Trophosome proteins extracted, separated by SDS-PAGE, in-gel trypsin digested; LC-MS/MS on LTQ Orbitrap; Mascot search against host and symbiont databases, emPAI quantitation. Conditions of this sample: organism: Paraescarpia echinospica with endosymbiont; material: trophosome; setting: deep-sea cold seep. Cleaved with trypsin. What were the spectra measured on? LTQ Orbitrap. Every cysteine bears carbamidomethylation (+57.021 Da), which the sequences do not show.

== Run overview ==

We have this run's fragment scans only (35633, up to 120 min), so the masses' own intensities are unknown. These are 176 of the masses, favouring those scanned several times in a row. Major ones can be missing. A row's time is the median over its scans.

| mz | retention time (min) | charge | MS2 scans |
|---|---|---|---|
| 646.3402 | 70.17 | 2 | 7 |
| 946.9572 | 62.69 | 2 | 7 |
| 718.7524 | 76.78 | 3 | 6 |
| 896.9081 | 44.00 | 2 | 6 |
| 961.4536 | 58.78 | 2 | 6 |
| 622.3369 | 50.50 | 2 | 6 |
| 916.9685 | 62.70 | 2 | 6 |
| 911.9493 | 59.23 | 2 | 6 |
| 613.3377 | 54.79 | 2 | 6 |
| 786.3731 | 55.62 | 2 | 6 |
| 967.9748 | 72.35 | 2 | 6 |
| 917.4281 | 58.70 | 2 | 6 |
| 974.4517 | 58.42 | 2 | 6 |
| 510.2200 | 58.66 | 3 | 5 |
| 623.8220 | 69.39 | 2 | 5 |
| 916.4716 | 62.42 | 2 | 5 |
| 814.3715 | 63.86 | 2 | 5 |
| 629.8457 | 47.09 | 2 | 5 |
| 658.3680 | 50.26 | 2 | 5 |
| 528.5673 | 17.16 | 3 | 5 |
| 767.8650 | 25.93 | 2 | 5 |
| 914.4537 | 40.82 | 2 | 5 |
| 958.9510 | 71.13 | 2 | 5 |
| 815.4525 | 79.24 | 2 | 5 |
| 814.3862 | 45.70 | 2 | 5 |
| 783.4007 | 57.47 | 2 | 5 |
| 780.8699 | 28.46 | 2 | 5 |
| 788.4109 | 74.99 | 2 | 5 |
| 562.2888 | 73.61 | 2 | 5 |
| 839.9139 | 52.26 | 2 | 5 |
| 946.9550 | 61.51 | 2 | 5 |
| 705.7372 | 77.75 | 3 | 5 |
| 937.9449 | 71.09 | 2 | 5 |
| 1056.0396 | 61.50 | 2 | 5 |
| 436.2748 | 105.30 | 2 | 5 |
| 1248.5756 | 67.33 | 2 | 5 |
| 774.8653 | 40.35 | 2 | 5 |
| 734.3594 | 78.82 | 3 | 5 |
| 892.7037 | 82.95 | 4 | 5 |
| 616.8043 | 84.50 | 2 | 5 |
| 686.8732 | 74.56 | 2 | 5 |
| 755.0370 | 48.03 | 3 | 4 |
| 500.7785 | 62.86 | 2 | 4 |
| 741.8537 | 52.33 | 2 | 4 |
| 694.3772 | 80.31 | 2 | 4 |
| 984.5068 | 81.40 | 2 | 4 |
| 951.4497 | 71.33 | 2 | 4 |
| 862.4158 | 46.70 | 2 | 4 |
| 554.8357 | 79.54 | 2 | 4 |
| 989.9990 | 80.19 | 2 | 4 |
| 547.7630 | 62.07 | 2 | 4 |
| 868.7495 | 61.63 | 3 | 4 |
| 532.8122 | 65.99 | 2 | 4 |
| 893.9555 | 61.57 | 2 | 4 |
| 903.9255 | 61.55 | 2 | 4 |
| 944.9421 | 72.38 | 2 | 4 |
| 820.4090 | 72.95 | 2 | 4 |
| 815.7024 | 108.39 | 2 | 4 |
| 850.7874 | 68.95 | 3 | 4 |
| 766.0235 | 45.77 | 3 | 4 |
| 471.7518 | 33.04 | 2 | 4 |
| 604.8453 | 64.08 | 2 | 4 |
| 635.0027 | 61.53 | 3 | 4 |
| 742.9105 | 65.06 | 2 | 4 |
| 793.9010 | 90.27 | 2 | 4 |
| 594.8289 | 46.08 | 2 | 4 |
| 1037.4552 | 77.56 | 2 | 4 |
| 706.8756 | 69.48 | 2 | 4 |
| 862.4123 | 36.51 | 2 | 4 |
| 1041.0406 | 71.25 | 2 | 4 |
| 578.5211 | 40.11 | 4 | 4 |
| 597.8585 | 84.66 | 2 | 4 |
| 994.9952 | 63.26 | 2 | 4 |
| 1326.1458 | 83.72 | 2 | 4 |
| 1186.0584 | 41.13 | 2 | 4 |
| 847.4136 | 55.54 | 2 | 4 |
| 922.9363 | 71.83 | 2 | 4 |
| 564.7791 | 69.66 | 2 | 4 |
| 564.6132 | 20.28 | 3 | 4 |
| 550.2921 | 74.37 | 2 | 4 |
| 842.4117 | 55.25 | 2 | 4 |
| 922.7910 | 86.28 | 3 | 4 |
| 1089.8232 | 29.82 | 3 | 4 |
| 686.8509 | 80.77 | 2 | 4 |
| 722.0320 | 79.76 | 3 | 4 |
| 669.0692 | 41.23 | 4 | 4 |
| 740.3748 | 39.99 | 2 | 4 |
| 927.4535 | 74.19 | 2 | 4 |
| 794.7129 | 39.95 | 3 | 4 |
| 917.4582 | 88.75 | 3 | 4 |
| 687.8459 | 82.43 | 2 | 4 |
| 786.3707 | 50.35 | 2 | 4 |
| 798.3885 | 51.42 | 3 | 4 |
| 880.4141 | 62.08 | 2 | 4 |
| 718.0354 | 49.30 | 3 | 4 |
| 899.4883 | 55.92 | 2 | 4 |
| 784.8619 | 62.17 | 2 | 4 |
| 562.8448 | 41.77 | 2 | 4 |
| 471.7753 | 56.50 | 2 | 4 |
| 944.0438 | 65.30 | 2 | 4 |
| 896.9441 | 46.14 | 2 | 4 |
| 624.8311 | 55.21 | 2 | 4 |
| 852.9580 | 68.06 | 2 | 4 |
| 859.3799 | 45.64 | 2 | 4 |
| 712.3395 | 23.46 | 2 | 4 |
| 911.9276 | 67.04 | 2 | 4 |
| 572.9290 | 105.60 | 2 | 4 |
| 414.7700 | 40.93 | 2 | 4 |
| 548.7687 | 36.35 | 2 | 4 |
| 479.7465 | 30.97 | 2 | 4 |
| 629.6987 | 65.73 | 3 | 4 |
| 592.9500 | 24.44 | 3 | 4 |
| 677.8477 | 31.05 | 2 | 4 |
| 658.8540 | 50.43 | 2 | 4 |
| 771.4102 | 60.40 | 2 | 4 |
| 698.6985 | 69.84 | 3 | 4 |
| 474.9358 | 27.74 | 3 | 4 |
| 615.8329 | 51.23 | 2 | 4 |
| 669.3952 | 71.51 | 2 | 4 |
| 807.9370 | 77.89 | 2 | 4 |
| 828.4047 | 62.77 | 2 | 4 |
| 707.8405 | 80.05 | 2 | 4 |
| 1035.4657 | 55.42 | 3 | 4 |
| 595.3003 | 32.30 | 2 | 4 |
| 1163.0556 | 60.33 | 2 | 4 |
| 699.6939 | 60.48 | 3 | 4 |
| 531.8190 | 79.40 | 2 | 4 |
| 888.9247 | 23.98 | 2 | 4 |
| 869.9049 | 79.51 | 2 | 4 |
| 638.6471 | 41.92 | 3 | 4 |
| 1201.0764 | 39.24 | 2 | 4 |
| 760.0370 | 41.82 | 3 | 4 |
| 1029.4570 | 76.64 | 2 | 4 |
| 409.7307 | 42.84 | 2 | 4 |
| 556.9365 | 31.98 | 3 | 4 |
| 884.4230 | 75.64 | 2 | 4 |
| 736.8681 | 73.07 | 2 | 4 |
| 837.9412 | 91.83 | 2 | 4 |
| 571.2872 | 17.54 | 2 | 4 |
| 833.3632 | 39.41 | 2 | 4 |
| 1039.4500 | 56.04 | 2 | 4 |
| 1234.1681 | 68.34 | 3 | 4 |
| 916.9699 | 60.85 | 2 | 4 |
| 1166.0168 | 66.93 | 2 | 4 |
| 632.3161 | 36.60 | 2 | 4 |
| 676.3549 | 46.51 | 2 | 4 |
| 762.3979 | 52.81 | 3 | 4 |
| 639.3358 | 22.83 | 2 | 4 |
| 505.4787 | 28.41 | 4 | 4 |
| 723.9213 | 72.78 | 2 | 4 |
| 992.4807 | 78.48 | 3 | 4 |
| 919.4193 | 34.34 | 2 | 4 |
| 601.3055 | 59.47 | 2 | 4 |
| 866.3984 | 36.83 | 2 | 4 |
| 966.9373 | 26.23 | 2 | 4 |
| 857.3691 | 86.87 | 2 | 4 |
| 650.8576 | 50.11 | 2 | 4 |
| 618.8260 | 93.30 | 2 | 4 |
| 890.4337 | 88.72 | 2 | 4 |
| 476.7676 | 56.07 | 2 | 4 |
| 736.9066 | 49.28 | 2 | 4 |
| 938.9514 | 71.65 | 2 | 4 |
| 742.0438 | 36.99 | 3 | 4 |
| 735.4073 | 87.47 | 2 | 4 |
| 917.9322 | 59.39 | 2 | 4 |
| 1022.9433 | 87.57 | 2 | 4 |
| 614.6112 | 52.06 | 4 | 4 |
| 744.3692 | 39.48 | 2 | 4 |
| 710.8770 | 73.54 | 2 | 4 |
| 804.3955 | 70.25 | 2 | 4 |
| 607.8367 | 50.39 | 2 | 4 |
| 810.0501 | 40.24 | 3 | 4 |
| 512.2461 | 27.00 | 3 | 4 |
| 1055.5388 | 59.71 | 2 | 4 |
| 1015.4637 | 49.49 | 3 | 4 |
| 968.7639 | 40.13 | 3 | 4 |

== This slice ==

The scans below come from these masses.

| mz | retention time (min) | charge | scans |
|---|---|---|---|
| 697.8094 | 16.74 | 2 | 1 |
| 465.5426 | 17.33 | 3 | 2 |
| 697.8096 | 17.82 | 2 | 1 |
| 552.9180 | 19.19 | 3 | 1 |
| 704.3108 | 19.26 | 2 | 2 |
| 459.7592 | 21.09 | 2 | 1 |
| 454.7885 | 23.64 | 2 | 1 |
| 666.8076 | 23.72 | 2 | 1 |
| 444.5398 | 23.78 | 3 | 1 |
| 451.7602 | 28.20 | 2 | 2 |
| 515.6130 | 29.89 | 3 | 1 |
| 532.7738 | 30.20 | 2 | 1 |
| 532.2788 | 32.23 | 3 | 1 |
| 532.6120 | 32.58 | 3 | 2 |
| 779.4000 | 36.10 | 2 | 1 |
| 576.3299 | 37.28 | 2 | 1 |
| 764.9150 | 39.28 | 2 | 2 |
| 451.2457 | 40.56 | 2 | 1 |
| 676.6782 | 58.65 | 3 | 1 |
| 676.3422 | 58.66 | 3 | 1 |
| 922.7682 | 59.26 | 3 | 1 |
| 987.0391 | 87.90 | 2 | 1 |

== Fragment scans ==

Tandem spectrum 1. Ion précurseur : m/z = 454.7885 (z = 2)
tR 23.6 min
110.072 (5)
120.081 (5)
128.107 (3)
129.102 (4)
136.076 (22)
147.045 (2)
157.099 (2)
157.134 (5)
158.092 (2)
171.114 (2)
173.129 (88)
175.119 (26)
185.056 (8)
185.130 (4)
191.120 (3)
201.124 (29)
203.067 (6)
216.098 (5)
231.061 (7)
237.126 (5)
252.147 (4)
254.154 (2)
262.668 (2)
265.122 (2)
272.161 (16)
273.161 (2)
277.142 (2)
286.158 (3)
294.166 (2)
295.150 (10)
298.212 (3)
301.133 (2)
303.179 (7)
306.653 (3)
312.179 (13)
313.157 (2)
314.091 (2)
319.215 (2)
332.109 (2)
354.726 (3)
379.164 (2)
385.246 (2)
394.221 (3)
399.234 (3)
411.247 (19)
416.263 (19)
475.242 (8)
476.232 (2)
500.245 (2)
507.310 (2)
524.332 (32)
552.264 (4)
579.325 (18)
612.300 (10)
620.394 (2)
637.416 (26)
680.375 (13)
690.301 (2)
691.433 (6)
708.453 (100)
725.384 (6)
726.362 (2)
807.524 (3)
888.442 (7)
Best hit: TVALLVHR
Match confidence: secure, 99%
Runners-up: n/a
Peak annotations: 110.07 (imm H) | 157.13 (int(AL-CO)) | 158.09 (y1-NH3) | 171.11 (int(VA)) | 173.13 (a2) | 175.12 (y1) | 185.13 (int(AL)) | 201.12 (b2) | 254.15 (b3-H2O) | 262.67 (y4++) | 272.16 (b3) | 294.17 (y2-H2O) | 295.15 (y2-NH3) | 298.21 (int(ALL)) | 312.18 (y2) | 319.22 (y5++) | 354.73 (y6++) | 385.25 (b4) | 394.22 (y3-NH3) | 411.25 (y3) | 507.31 (y4-NH3) | 524.33 (y4) | 620.39 (y5-NH3) | 637.42 (y5) | 691.43 (y6-NH3) | 708.45 (y6) | 807.52 (y7)

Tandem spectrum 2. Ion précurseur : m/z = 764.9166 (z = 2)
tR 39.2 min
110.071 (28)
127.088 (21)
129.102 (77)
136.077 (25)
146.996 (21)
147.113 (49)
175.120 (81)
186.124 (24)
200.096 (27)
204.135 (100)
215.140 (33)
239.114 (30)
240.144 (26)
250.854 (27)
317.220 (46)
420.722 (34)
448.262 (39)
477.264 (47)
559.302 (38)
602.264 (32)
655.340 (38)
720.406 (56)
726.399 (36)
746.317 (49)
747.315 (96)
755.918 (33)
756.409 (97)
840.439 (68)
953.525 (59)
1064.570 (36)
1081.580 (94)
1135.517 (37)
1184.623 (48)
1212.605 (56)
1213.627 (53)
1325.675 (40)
Best hit: QREQIANLQMLGK
Match confidence: secure, 99%
Runners-up: n/a
Peak annotations: 129.10 (y1-H2O) | 147.11 (y1) | 186.12 (y2-H2O) | 204.14 (y2) | 317.22 (y3) | 420.72 (b7++) | 448.26 (y4) | 477.26 (b8++) | 726.40 (b6) | 755.92 (precursor-H2O++) | 756.41 (precursor-NH3++) | 840.44 (b7) | 953.53 (b8) | 1081.58 (b9) | 1184.62 (a10) | 1212.61 (b10)

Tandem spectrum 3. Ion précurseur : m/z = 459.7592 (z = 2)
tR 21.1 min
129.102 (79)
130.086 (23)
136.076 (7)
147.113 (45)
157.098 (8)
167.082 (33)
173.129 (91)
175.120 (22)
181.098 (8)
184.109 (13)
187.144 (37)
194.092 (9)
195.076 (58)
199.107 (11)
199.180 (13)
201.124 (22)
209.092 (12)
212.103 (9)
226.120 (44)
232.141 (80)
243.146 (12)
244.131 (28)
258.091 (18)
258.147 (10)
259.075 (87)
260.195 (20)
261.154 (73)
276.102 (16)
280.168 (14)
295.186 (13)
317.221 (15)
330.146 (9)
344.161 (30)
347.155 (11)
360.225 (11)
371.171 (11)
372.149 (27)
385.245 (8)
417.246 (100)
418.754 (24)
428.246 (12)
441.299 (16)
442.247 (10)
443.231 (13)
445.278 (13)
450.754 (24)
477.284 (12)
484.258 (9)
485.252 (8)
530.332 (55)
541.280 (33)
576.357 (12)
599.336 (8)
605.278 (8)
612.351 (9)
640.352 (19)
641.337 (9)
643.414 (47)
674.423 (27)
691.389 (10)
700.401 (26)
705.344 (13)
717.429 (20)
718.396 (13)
Best hit: QM(ox)IIGVNK
Match confidence: secure, 99%
Runners-up: n/a
Peak annotations: 129.10 (y1-H2O) | 130.09 (y1-NH3) | 147.11 (y1) | 212.10 (b2-CH4SO) | 243.15 (y2-H2O) | 244.13 (y2-NH3) | 258.09 (b2-H2O) | 259.08 (b2-NH3) | 261.15 (y2) | 276.10 (b2) | 360.23 (y3) | 371.17 (b3-H2O) | 417.25 (y4) | 450.75 (precursor-H2O++) | 484.26 (b4-H2O) | 530.33 (y5) | 541.28 (b5-H2O) | 640.35 (b6-H2O) | 641.34 (b6-NH3) | 643.41 (y6)

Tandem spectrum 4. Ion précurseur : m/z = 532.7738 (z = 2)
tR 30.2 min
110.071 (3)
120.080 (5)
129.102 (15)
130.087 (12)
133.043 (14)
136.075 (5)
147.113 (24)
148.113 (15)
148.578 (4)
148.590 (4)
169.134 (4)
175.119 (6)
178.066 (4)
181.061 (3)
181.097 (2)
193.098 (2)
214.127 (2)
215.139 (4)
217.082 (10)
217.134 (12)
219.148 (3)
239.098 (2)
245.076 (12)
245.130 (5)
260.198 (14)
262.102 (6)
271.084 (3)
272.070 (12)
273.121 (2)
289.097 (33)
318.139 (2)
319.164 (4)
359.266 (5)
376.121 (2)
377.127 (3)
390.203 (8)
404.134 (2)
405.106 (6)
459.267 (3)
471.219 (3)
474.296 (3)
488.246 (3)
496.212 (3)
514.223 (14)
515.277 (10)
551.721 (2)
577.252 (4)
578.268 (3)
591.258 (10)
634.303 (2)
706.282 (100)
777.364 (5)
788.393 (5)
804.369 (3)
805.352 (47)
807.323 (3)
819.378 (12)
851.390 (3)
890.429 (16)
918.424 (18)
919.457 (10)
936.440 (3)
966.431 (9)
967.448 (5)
Best hit: GRDFDDVLK
Match confidence: favoured, 75%
Runners-up: n/a
Peak annotations: 120.08 (imm F) | 129.10 (y1-H2O) | 130.09 (y1-NH3) | 147.11 (y1) | 214.13 (b2) | 260.20 (y2) | 359.27 (y3) | 474.30 (y4) | 591.26 (b5) | 706.28 (b6) | 805.35 (b7) | 918.42 (b8)

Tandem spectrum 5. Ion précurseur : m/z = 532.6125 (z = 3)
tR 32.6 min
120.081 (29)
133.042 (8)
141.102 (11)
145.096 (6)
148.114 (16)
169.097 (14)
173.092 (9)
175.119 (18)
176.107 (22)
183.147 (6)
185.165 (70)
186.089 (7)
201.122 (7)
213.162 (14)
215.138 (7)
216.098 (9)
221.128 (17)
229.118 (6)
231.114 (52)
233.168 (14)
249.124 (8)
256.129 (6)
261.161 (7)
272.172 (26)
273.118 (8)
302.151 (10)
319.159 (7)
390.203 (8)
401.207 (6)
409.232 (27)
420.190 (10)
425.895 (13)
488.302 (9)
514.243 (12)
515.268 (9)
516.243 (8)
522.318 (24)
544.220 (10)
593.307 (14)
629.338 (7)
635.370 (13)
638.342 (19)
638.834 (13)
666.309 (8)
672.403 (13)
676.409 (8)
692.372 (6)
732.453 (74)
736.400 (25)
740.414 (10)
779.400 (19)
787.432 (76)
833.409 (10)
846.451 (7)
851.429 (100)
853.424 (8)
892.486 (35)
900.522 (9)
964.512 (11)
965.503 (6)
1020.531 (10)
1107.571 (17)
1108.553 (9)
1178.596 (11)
Best hit: FTAPASQCPIIHPR as its M+1 isotope
Match confidence: secure, 99%
Runners-up: n/a
Peak annotations: 120.08 (imm F) | 133.04 (imm C(cam)) | 175.12 (y1) | 221.13 (a2) | 231.11 (b2-H2O) | 249.12 (b2) | 256.13 (int(PAS)) | 272.17 (y2) | 302.15 (b3-H2O) | 409.23 (y3) | 425.90 (y11+++) | 522.32 (y4) | 544.22 (int(PASQC)) | 629.34 (y11-H2O++) | 638.34 (y11++) | 732.45 (y6) | 892.49 (y7) | 1020.53 (y8) | 1107.57 (y9)

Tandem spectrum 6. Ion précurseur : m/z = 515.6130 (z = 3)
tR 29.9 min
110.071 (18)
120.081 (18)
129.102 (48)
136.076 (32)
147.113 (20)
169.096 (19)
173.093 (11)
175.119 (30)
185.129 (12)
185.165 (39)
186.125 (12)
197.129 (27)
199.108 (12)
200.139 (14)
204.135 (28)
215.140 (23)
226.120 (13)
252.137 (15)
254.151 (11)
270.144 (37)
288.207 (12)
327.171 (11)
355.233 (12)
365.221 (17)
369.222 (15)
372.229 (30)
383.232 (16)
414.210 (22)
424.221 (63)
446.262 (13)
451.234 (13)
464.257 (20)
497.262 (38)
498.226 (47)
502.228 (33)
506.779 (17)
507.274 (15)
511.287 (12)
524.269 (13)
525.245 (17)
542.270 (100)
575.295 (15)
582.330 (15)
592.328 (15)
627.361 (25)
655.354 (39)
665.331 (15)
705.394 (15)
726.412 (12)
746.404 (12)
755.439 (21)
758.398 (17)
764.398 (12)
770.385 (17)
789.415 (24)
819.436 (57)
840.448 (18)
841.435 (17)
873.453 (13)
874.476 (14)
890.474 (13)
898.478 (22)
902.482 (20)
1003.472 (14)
Relative to scan 2, this peptide measures about 16.00 Da heavier. Recurring here: scan 2's b7, y1 and y2. Moved by the same mass: that scan's y4 to 464.26.
Best hit: QREQIANLQM(ox)LGK
Match confidence: secure, 99%
Runners-up: n/a
Peak annotations: 129.10 (y1-H2O) | 147.11 (y1) | 186.13 (y2-H2O) | 204.14 (y2) | 414.21 (b3) | 464.26 (y4) | 525.25 (b4-NH3) | 542.27 (b4) | 575.30 (y5-NH3) | 627.36 (a5) | 655.35 (b5) | 705.39 (y6) | 755.44 (y7-CH4SO) | 819.44 (y7) | 840.45 (b7) | 873.45 (y8-NH3) | 890.47 (y8)

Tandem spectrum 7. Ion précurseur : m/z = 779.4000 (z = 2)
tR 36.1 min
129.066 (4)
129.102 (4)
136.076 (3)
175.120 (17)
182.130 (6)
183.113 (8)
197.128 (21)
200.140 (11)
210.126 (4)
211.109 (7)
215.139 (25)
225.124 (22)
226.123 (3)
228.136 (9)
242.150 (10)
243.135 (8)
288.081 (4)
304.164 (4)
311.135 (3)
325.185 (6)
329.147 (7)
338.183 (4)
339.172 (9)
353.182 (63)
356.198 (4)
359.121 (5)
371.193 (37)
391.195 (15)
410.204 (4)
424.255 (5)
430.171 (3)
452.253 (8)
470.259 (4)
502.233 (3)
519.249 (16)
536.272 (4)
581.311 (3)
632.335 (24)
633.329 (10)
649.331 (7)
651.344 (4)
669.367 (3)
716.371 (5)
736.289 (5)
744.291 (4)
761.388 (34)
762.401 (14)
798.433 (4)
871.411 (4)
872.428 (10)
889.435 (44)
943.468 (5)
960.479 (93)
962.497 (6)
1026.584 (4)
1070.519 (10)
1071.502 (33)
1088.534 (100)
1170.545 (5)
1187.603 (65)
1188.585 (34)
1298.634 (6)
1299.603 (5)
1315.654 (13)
Best hit: ELQVQAQELQSER
Match confidence: secure, 99%
Runners-up: n/a
Peak annotations: 175.12 (y1) | 200.14 (int(QV-CO)) | 215.14 (a2) | 225.12 (b2-H2O) | 228.14 (int(QV)) | 242.15 (int(LQ)) | 243.14 (b2) | 304.16 (y2) | 311.14 (int(AQE-H2O)) | 329.15 (int(AQE)) | 353.18 (b3-H2O) | 371.19 (b3) | 391.20 (y3) | 452.25 (b4-H2O) | 470.26 (b4) | 502.23 (y4-NH3) | 519.25 (y4) | 632.34 (y5) | 649.33 (y11-H2O++) | 651.34 (b6-H2O) | 669.37 (b6) | 761.39 (y6) | 871.41 (y7-H2O) | 872.43 (y7-NH3) | 889.44 (y7) | 960.48 (y8) | 1070.52 (y9-H2O) | 1071.50 (y9-NH3) | 1088.53 (y9) | 1187.60 (y10) | 1298.63 (y11-NH3) | 1315.65 (y11)

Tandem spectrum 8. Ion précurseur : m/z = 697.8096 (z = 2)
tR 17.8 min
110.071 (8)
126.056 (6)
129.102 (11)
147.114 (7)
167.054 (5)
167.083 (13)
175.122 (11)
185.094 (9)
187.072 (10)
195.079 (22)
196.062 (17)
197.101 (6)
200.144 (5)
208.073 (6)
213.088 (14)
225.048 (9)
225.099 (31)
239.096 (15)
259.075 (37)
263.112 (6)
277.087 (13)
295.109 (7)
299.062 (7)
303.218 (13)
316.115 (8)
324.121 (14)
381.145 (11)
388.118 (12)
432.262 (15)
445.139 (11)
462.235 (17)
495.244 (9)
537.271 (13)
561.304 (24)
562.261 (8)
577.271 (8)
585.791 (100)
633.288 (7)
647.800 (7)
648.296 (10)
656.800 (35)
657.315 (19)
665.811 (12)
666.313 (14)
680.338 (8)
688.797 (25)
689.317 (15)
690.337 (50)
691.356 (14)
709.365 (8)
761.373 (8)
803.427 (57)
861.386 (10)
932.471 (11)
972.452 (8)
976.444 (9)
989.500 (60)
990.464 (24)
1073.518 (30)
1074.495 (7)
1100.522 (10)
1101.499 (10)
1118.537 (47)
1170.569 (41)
Best hit: EM(ox)EGELEEERK
Match confidence: secure, 99%
Runners-up: n/a
Peak annotations: 129.10 (y1-H2O) | 147.11 (y1) | 213.09 (b2-CH4SO) | 259.08 (b2-H2O) | 277.09 (b2) | 303.22 (y2) | 316.12 (int(EGE)) | 388.12 (b3-H2O) | 432.26 (y3) | 445.14 (b4-H2O) | 495.24 (y8++) | 561.30 (y4) | 633.29 (y10++) | 665.81 (precursor-CH4SO++) | 666.31 (precursor-CH4SO++ M+1) | 688.80 (precursor-H2O++) | 690.34 (y5) | 803.43 (y6) | 932.47 (y7) | 972.45 (y8-NH3) | 989.50 (y8) | 1100.52 (y9-H2O) | 1101.50 (y9-NH3) | 1118.54 (y9)

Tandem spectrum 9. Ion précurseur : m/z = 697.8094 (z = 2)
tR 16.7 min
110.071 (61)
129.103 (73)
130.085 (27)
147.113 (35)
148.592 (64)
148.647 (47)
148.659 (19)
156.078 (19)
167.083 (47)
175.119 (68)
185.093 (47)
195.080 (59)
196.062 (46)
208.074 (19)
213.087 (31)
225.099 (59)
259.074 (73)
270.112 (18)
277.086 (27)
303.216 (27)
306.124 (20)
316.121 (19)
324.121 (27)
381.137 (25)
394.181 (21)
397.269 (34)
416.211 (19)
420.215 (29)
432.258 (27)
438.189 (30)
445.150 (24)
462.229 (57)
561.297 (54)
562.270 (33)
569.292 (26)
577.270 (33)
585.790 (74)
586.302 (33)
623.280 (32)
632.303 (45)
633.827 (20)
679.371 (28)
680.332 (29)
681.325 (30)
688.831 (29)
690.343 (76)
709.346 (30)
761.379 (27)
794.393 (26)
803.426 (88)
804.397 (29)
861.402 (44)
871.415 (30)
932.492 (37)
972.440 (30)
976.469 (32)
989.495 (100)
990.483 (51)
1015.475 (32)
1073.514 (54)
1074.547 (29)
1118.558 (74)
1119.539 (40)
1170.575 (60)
The same precursor as scan 8. The peaks in common include that scan's b2, y1, y2, y3, y4, y5, y6 and y8.
Best hit: EM(ox)EGELEEERK
Match confidence: secure, 99%
Runners-up: n/a
Peak annotations: 129.10 (y1-H2O) | 130.09 (y1-NH3) | 147.11 (y1) | 213.09 (b2-CH4SO) | 259.07 (b2-H2O) | 277.09 (b2) | 303.22 (y2) | 432.26 (y3) | 561.30 (y4) | 690.34 (y5) | 803.43 (y6) | 989.50 (y8)

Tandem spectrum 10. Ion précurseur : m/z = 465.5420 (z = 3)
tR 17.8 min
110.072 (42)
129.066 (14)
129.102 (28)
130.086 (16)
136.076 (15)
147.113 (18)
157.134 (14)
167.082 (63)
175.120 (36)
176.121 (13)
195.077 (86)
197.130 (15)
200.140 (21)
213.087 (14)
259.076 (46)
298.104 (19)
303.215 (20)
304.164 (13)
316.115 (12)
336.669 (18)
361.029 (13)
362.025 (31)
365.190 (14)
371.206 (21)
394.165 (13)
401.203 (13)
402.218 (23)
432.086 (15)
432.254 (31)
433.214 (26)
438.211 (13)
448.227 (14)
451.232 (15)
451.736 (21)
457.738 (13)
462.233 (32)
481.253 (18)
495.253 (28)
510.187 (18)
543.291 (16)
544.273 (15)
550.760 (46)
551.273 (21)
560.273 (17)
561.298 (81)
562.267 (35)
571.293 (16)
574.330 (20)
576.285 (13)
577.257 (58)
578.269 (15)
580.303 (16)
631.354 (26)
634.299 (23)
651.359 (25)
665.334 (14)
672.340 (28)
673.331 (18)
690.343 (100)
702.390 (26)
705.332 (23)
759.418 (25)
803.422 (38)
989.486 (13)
Same neutral mass as scan 9, in a different charge state. The peaks in common include scan 9's y1, y2, y3, y4, y5, y6 and y8.
Best hit: EM(ox)EGELEEERK
Match confidence: secure, 99%
Runners-up: n/a
Peak annotations: 129.10 (y1-H2O) | 130.09 (y1-NH3) | 147.11 (y1) | 213.09 (b2-CH4SO) | 259.08 (b2-H2O) | 298.10 (int(EGE-H2O)) | 303.22 (y2) | 316.12 (int(EGE)) | 336.67 (y5-H2O++) | 402.22 (y6++) | 432.25 (y3) | 457.74 (y7-H2O++) | 495.25 (y8++) | 543.29 (y4-H2O) | 544.27 (y4-NH3) | 550.76 (y9-H2O++) | 561.30 (y4) | 672.34 (y5-H2O) | 690.34 (y5) | 803.42 (y6) | 989.49 (y8)

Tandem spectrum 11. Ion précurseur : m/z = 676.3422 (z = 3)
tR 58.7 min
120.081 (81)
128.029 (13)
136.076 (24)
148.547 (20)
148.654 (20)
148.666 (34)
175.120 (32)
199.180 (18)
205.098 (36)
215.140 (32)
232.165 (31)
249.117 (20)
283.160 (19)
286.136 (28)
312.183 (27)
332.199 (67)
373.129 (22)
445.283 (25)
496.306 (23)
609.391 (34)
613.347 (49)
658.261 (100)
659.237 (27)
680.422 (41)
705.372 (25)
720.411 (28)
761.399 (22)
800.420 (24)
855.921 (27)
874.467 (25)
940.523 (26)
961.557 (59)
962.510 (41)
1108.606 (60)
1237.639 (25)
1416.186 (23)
Best hit: FGLDANTAEFSGHALALHR
Match confidence: secure, 99%
Runners-up: n/a
Peak annotations: 120.08 (imm F) | 175.12 (y1) | 205.10 (b2) | 312.18 (y2) | 332.20 (y6-NH3++) | 496.31 (y4) | 609.39 (y5) | 680.42 (y6) | 705.37 (y13++) | 1108.61 (y10) | 1237.64 (y11)

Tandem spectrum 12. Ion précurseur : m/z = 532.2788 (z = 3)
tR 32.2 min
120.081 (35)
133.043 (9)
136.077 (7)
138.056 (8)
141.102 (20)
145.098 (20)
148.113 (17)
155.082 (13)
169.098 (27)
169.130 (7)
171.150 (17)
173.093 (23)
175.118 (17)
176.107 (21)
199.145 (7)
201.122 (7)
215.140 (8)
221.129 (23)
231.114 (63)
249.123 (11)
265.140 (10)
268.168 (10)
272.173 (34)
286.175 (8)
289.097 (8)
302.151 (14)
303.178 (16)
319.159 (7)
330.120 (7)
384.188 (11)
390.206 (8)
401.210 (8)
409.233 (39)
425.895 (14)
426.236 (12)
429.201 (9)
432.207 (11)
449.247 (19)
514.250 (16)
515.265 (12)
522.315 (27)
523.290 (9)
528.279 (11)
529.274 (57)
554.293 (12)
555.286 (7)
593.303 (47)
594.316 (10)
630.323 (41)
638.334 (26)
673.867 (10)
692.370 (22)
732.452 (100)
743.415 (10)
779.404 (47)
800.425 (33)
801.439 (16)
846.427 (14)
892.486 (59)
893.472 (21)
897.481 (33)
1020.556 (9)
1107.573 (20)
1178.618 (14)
Best hit: FTAPASQCPIIHPR
Match confidence: secure, 99%
Runners-up: n/a
Peak annotations: 120.08 (imm F) | 133.04 (imm C(cam)) | 175.12 (y1) | 221.13 (a2) | 231.11 (b2-H2O) | 249.12 (b2) | 272.17 (y2) | 302.15 (b3-H2O) | 384.19 (int(PASQ)) | 409.23 (y3) | 425.90 (y11+++) | 522.32 (y4) | 554.29 (y9++) | 638.33 (y11++) | 732.45 (y6) | 892.49 (y7) | 1020.56 (y8) | 1107.57 (y9) | 1178.62 (y10)
Likely also present: VVEEAPAPGITPEQR [z=3] - 199.15 (b2) | 303.18 (y2) | 529.27 (y4) | 630.32 (y5) | 800.43 (y7) | 897.48 (y8)

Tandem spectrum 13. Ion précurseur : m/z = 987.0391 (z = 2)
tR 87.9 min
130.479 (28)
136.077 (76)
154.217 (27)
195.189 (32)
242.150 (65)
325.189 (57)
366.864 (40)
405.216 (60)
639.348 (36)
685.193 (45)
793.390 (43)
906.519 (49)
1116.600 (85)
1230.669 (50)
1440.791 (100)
Best hit: QLYQPINPLISLTESEK
Match confidence: probable, 90%
Runners-up: n/a
Peak annotations: 136.08 (imm Y) | 242.15 (b2) | 325.19 (int(PIN)) | 405.22 (b3) | 793.39 (y7) | 1116.60 (y10) | 1230.67 (y11) | 1440.79 (y13)

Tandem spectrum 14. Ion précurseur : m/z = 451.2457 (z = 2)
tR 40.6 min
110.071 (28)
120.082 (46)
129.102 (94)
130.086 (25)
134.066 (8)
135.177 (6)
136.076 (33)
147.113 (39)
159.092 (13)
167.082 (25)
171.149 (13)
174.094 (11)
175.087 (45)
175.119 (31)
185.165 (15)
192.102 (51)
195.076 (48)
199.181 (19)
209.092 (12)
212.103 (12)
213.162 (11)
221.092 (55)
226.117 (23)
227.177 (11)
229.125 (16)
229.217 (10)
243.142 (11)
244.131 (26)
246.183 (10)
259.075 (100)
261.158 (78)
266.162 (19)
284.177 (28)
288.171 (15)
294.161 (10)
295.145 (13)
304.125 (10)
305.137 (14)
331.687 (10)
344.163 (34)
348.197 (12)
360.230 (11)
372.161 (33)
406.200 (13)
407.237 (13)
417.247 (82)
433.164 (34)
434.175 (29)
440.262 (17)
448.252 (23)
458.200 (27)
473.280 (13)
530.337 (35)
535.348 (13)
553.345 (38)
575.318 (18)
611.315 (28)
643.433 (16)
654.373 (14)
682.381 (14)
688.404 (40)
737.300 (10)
Compared with scan 3, the neutral mass is about 17.03 Da lighter. The peaks in common include that scan's y1, y2, y3, y4 and y5. Shifted by that mass: that scan's b2 to 259.08.
Best hit: (pyro)-QM(ox)IIGVNK
Match confidence: secure, 99%
Runners-up: n/a
Peak annotations: 129.10 (y1-H2O) | 130.09 (y1-NH3) | 147.11 (y1) | 195.08 (b2-CH4SO) | 244.13 (y2-NH3) | 259.08 (b2) | 261.16 (y2) | 344.16 (a3) | 360.23 (y3) | 372.16 (b3) | 417.25 (y4) | 530.34 (y5)

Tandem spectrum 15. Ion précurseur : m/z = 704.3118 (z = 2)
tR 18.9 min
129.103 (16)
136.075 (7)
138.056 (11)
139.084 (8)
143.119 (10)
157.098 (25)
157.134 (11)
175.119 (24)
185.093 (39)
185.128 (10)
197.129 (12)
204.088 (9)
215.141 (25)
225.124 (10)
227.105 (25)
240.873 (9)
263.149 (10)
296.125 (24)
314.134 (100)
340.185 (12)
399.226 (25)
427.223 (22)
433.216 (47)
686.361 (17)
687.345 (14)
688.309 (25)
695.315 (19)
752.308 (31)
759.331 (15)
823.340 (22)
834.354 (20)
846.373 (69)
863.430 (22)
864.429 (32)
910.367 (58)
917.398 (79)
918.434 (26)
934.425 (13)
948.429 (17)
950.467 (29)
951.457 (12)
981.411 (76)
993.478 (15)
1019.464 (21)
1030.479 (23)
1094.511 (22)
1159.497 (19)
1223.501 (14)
Best hit: SPEIASAGM(ox)DGSNR
Match confidence: secure, 99%
Runners-up: n/a
Peak annotations: 157.10 (a2) | 157.13 (int(IA-CO)) | 175.12 (y1) | 185.09 (b2) | 185.13 (int(IA)) | 227.11 (int(PE)) | 296.13 (b3-H2O) | 314.13 (b3) | 399.23 (a4) | 427.22 (b4) | 433.22 (y4) | 695.32 (precursor-H2O++) | 752.31 (y7) | 823.34 (y8) | 846.37 (y9-CH4SO) | 910.37 (y9) | 981.41 (y10) | 1094.51 (y11)

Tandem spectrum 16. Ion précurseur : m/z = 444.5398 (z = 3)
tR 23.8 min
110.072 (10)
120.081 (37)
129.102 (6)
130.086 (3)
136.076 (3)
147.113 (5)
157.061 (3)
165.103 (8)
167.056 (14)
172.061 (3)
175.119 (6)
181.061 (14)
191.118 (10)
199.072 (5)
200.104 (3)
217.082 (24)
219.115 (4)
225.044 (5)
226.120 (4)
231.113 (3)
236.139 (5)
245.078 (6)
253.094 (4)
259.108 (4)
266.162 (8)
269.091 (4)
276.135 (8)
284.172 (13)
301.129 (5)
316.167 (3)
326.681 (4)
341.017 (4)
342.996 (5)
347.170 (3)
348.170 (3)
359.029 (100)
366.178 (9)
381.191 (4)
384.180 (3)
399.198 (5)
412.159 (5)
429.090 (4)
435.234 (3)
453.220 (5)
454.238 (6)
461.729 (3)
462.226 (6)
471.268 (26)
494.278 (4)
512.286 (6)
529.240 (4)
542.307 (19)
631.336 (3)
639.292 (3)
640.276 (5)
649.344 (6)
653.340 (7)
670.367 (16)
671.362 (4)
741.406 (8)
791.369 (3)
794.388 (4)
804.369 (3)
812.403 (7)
Best hit: DEFQYHIDHK
Match confidence: secure, 99%
Runners-up: n/a
Peak annotations: 110.07 (imm H) | 120.08 (imm F) | 129.10 (y1-H2O) | 130.09 (y1-NH3) | 136.08 (imm Y) | 147.11 (y1) | 200.10 (y3++) | 217.08 (a2) | 245.08 (b2) | 266.16 (y2-H2O) | 284.17 (y2) | 316.17 (y5-H2O++) | 366.18 (int(HID)) | 381.19 (y3-H2O) | 399.20 (y3) | 461.73 (y7-H2O++) | 462.23 (y7-NH3++) | 494.28 (y4-H2O) | 512.29 (y4) | 529.24 (int(YHID)) | 631.34 (y5-H2O) | 649.34 (y5) | 794.39 (y6-H2O) | 812.40 (y6)

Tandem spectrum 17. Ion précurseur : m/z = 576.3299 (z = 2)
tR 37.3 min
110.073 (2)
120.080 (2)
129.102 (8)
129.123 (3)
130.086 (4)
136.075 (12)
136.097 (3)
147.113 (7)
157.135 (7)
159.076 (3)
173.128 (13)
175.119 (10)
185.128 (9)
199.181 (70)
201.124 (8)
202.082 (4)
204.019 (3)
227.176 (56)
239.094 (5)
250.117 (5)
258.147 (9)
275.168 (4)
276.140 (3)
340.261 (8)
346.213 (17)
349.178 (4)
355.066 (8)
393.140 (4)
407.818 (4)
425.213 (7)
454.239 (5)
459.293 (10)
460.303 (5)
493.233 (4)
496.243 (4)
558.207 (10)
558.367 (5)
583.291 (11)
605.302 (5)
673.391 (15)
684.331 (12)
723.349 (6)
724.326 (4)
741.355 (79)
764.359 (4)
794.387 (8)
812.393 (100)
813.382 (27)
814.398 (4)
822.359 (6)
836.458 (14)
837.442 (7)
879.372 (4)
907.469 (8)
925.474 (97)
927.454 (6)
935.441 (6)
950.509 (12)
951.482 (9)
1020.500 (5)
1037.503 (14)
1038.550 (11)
Best hit: LIIAGTSAYSR
Match confidence: probable, 90%
Runners-up: n/a
Peak annotations: 136.08 (imm Y) | 157.14 (int(IA-CO)) | 159.08 (int(GT)) | 175.12 (y1) | 185.13 (int(IA)) | 199.18 (a2) | 227.18 (b2) | 340.26 (b3) | 425.21 (y3) | 454.24 (y9-H2O++) | 496.24 (y4) | 583.29 (y5) | 684.33 (y6) | 723.35 (y7-H2O) | 724.33 (y7-NH3) | 741.36 (y7) | 794.39 (y8-H2O) | 812.39 (y8) | 907.47 (y9-H2O) | 925.47 (y9) | 1038.55 (y10)

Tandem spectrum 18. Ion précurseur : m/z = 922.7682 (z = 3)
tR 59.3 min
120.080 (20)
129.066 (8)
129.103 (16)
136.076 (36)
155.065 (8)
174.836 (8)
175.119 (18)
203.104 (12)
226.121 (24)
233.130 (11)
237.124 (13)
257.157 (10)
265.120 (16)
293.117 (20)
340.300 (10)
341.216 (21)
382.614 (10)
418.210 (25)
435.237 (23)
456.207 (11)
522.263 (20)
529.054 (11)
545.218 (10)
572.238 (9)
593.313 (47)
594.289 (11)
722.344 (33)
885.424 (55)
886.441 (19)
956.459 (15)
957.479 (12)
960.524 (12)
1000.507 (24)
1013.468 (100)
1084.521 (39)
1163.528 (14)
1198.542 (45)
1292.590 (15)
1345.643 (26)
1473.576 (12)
Best hit: TEDKPQSLTYEQFNAGAYEASPYR as its M+1 isotope
Match confidence: secure, 99%
Runners-up: n/a
Peak annotations: 120.08 (imm F) | 129.07 (int(AG)) | 136.08 (imm Y) | 175.12 (y1) | 203.10 (a2) | 226.12 (int(PQ)) | 237.12 (int(TY-CO)) | 265.12 (int(TY)) | 418.21 (y3-NH3) | 435.24 (y3) | 456.21 (b4-H2O) | 522.26 (y4) | 593.31 (y5) | 722.34 (y6) | 885.42 (y7) | 956.46 (y8) | 1000.51 (b9) | 1013.47 (y9) | 1084.52 (y10) | 1198.54 (y11) | 1292.59 (b11) | 1345.64 (y12)

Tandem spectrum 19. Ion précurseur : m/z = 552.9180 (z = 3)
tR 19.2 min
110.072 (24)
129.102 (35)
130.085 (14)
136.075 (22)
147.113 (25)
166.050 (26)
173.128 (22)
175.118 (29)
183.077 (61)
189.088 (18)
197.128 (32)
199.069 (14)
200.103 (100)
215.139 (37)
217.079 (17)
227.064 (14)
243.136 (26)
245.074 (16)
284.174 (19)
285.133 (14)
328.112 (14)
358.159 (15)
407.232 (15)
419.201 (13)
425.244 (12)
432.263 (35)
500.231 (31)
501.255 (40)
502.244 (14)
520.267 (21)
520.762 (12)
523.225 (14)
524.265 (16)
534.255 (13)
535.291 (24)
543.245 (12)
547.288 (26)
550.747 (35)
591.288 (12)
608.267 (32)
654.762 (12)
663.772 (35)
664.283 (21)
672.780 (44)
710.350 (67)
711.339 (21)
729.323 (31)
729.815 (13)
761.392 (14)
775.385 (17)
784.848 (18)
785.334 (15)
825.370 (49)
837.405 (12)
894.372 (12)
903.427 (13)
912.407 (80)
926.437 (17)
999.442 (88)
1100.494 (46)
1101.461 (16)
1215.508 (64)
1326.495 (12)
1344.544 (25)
Best hit: AQIEDTSSDYDREK
Match confidence: secure, 99%
Runners-up: n/a
Peak annotations: 129.10 (y1-H2O) | 130.09 (y1-NH3) | 136.08 (imm Y) | 147.11 (y1) | 183.08 (b2-NH3) | 189.09 (int(TS)) | 200.10 (b2) | 215.14 (int(IE-CO)) | 243.14 (int(IE)) | 358.16 (int(IED)) | 432.26 (y3) | 500.23 (y8++) | 547.29 (y4) | 550.75 (y9++) | 608.27 (y10++) | 663.77 (y11-H2O++) | 672.78 (y11++) | 710.35 (y5) | 729.32 (y12++) | 784.85 (y13-NH3++) | 825.37 (y6) | 912.41 (y7) | 999.44 (y8) | 1100.49 (y9) | 1215.51 (y10) | 1344.54 (y11)

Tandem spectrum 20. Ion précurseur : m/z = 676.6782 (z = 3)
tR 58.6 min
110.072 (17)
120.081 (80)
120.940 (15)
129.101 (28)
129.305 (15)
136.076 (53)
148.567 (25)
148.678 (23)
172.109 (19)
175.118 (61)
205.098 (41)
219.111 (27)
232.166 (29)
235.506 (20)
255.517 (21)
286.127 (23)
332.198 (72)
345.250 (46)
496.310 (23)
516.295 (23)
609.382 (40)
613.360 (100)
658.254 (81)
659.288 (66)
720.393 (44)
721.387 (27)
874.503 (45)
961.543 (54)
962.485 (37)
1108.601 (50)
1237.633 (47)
Best hit: FGLDANTAEFSGHALALHR as its M+1 isotope
Match confidence: probable, 90%
Runners-up: n/a
Peak annotations: 110.07 (imm H) | 120.08 (imm F) | 175.12 (y1) | 205.10 (b2) | 332.20 (y6-NH3++) | 609.38 (y5) | 874.50 (y8) | 961.54 (y9) | 1108.60 (y10) | 1237.63 (y11)

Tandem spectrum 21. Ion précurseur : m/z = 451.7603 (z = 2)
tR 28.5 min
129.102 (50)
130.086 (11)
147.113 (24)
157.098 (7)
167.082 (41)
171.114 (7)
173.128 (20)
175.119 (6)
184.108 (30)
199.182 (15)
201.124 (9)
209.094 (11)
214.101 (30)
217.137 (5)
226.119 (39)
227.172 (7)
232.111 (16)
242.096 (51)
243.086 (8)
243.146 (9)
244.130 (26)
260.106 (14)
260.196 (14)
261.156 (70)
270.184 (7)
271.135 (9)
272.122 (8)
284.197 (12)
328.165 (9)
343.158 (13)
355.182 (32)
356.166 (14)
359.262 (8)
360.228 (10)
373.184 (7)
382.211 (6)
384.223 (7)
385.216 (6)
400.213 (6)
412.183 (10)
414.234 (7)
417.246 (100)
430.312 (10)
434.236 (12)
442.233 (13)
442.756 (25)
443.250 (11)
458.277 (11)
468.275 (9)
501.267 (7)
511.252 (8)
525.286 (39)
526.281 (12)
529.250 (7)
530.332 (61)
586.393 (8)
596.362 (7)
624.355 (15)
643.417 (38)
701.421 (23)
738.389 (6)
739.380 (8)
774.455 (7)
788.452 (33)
Against scan 3, this peptide measures about 16.00 Da lighter. Recurring here: scan 3's y1, y2, y3, y4, y5 and y6. Moved by the same mass: that scan's b2 to 260.11.
Best hit: QMIIGVNK
Match confidence: secure, 99%
Runners-up: n/a
Peak annotations: 129.10 (y1-H2O) | 130.09 (y1-NH3) | 147.11 (y1) | 157.10 (int(GV)) | 171.11 (int(IG)) | 232.11 (a2) | 242.10 (b2-H2O) | 243.15 (y2-H2O) | 244.13 (y2-NH3) | 260.11 (b2) | 261.16 (y2) | 270.18 (int(IGV)) | 284.20 (int(IIG)) | 355.18 (b3-H2O) | 356.17 (b3-NH3) | 360.23 (y3) | 373.18 (b3) | 384.22 (int(IGVN)) | 400.21 (y4-NH3) | 417.25 (y4) | 442.76 (precursor-H2O++) | 443.25 (precursor-NH3++) | 525.29 (b5-H2O) | 530.33 (y5) | 624.36 (b6-H2O) | 643.42 (y6) | 738.39 (b7-H2O) | 739.38 (b7-NH3) | 774.46 (y7)

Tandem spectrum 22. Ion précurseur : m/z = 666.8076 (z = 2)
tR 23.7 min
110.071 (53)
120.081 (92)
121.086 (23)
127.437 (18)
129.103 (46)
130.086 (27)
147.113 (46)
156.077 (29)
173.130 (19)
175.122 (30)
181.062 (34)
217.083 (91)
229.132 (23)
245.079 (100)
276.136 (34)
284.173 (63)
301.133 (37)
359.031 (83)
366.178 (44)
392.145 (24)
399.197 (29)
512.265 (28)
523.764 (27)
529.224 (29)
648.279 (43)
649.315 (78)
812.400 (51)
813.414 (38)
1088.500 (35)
Best hit: DEFQYHIDHK as its M+1 isotope
Match confidence: secure, 99%
Runners-up: n/a
Peak annotations: 110.07 (imm H) | 120.08 (imm F) | 121.09 (imm F M+1) | 129.10 (y1-H2O) | 130.09 (y1-NH3) | 147.11 (y1) | 217.08 (a2) | 245.08 (b2) | 276.14 (int(FQ)) | 284.17 (y2) | 366.18 (int(HID)) | 392.15 (b3) | 399.20 (y3) | 812.40 (y6)

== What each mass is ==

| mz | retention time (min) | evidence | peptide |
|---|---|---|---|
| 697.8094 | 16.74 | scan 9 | EM(ox)EGELEEERK |
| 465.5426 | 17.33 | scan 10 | EM(ox)EGELEEERK |
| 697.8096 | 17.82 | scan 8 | EM(ox)EGELEEERK |
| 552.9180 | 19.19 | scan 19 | AQIEDTSSDYDREK |
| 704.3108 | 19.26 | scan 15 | SPEIASAGM(ox)DGSNR |
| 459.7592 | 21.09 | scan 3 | QM(ox)IIGVNK |
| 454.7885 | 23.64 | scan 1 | TVALLVHR |
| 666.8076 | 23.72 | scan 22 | DEFQYHIDHK as its M+1 isotope |
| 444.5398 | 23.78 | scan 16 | DEFQYHIDHK |
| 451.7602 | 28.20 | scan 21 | QMIIGVNK |
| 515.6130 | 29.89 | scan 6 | QREQIANLQM(ox)LGK |
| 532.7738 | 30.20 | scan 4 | GRDFDDVLK (uncertain) |
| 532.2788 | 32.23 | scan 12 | FTAPASQCPIIHPR |
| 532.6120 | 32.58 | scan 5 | FTAPASQCPIIHPR as its M+1 isotope |
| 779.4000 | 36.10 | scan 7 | ELQVQAQELQSER |
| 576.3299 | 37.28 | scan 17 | LIIAGTSAYSR |
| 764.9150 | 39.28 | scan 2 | QREQIANLQMLGK |
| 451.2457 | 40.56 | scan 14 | (pyro)-QM(ox)IIGVNK |
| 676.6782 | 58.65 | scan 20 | FGLDANTAEFSGHALALHR as its M+1 isotope |
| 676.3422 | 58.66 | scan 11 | FGLDANTAEFSGHALALHR |
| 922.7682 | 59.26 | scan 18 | TEDKPQSLTYEQFNAGAYEASPYR as its M+1 isotope |
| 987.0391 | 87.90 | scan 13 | QLYQPINPLISLTESEK |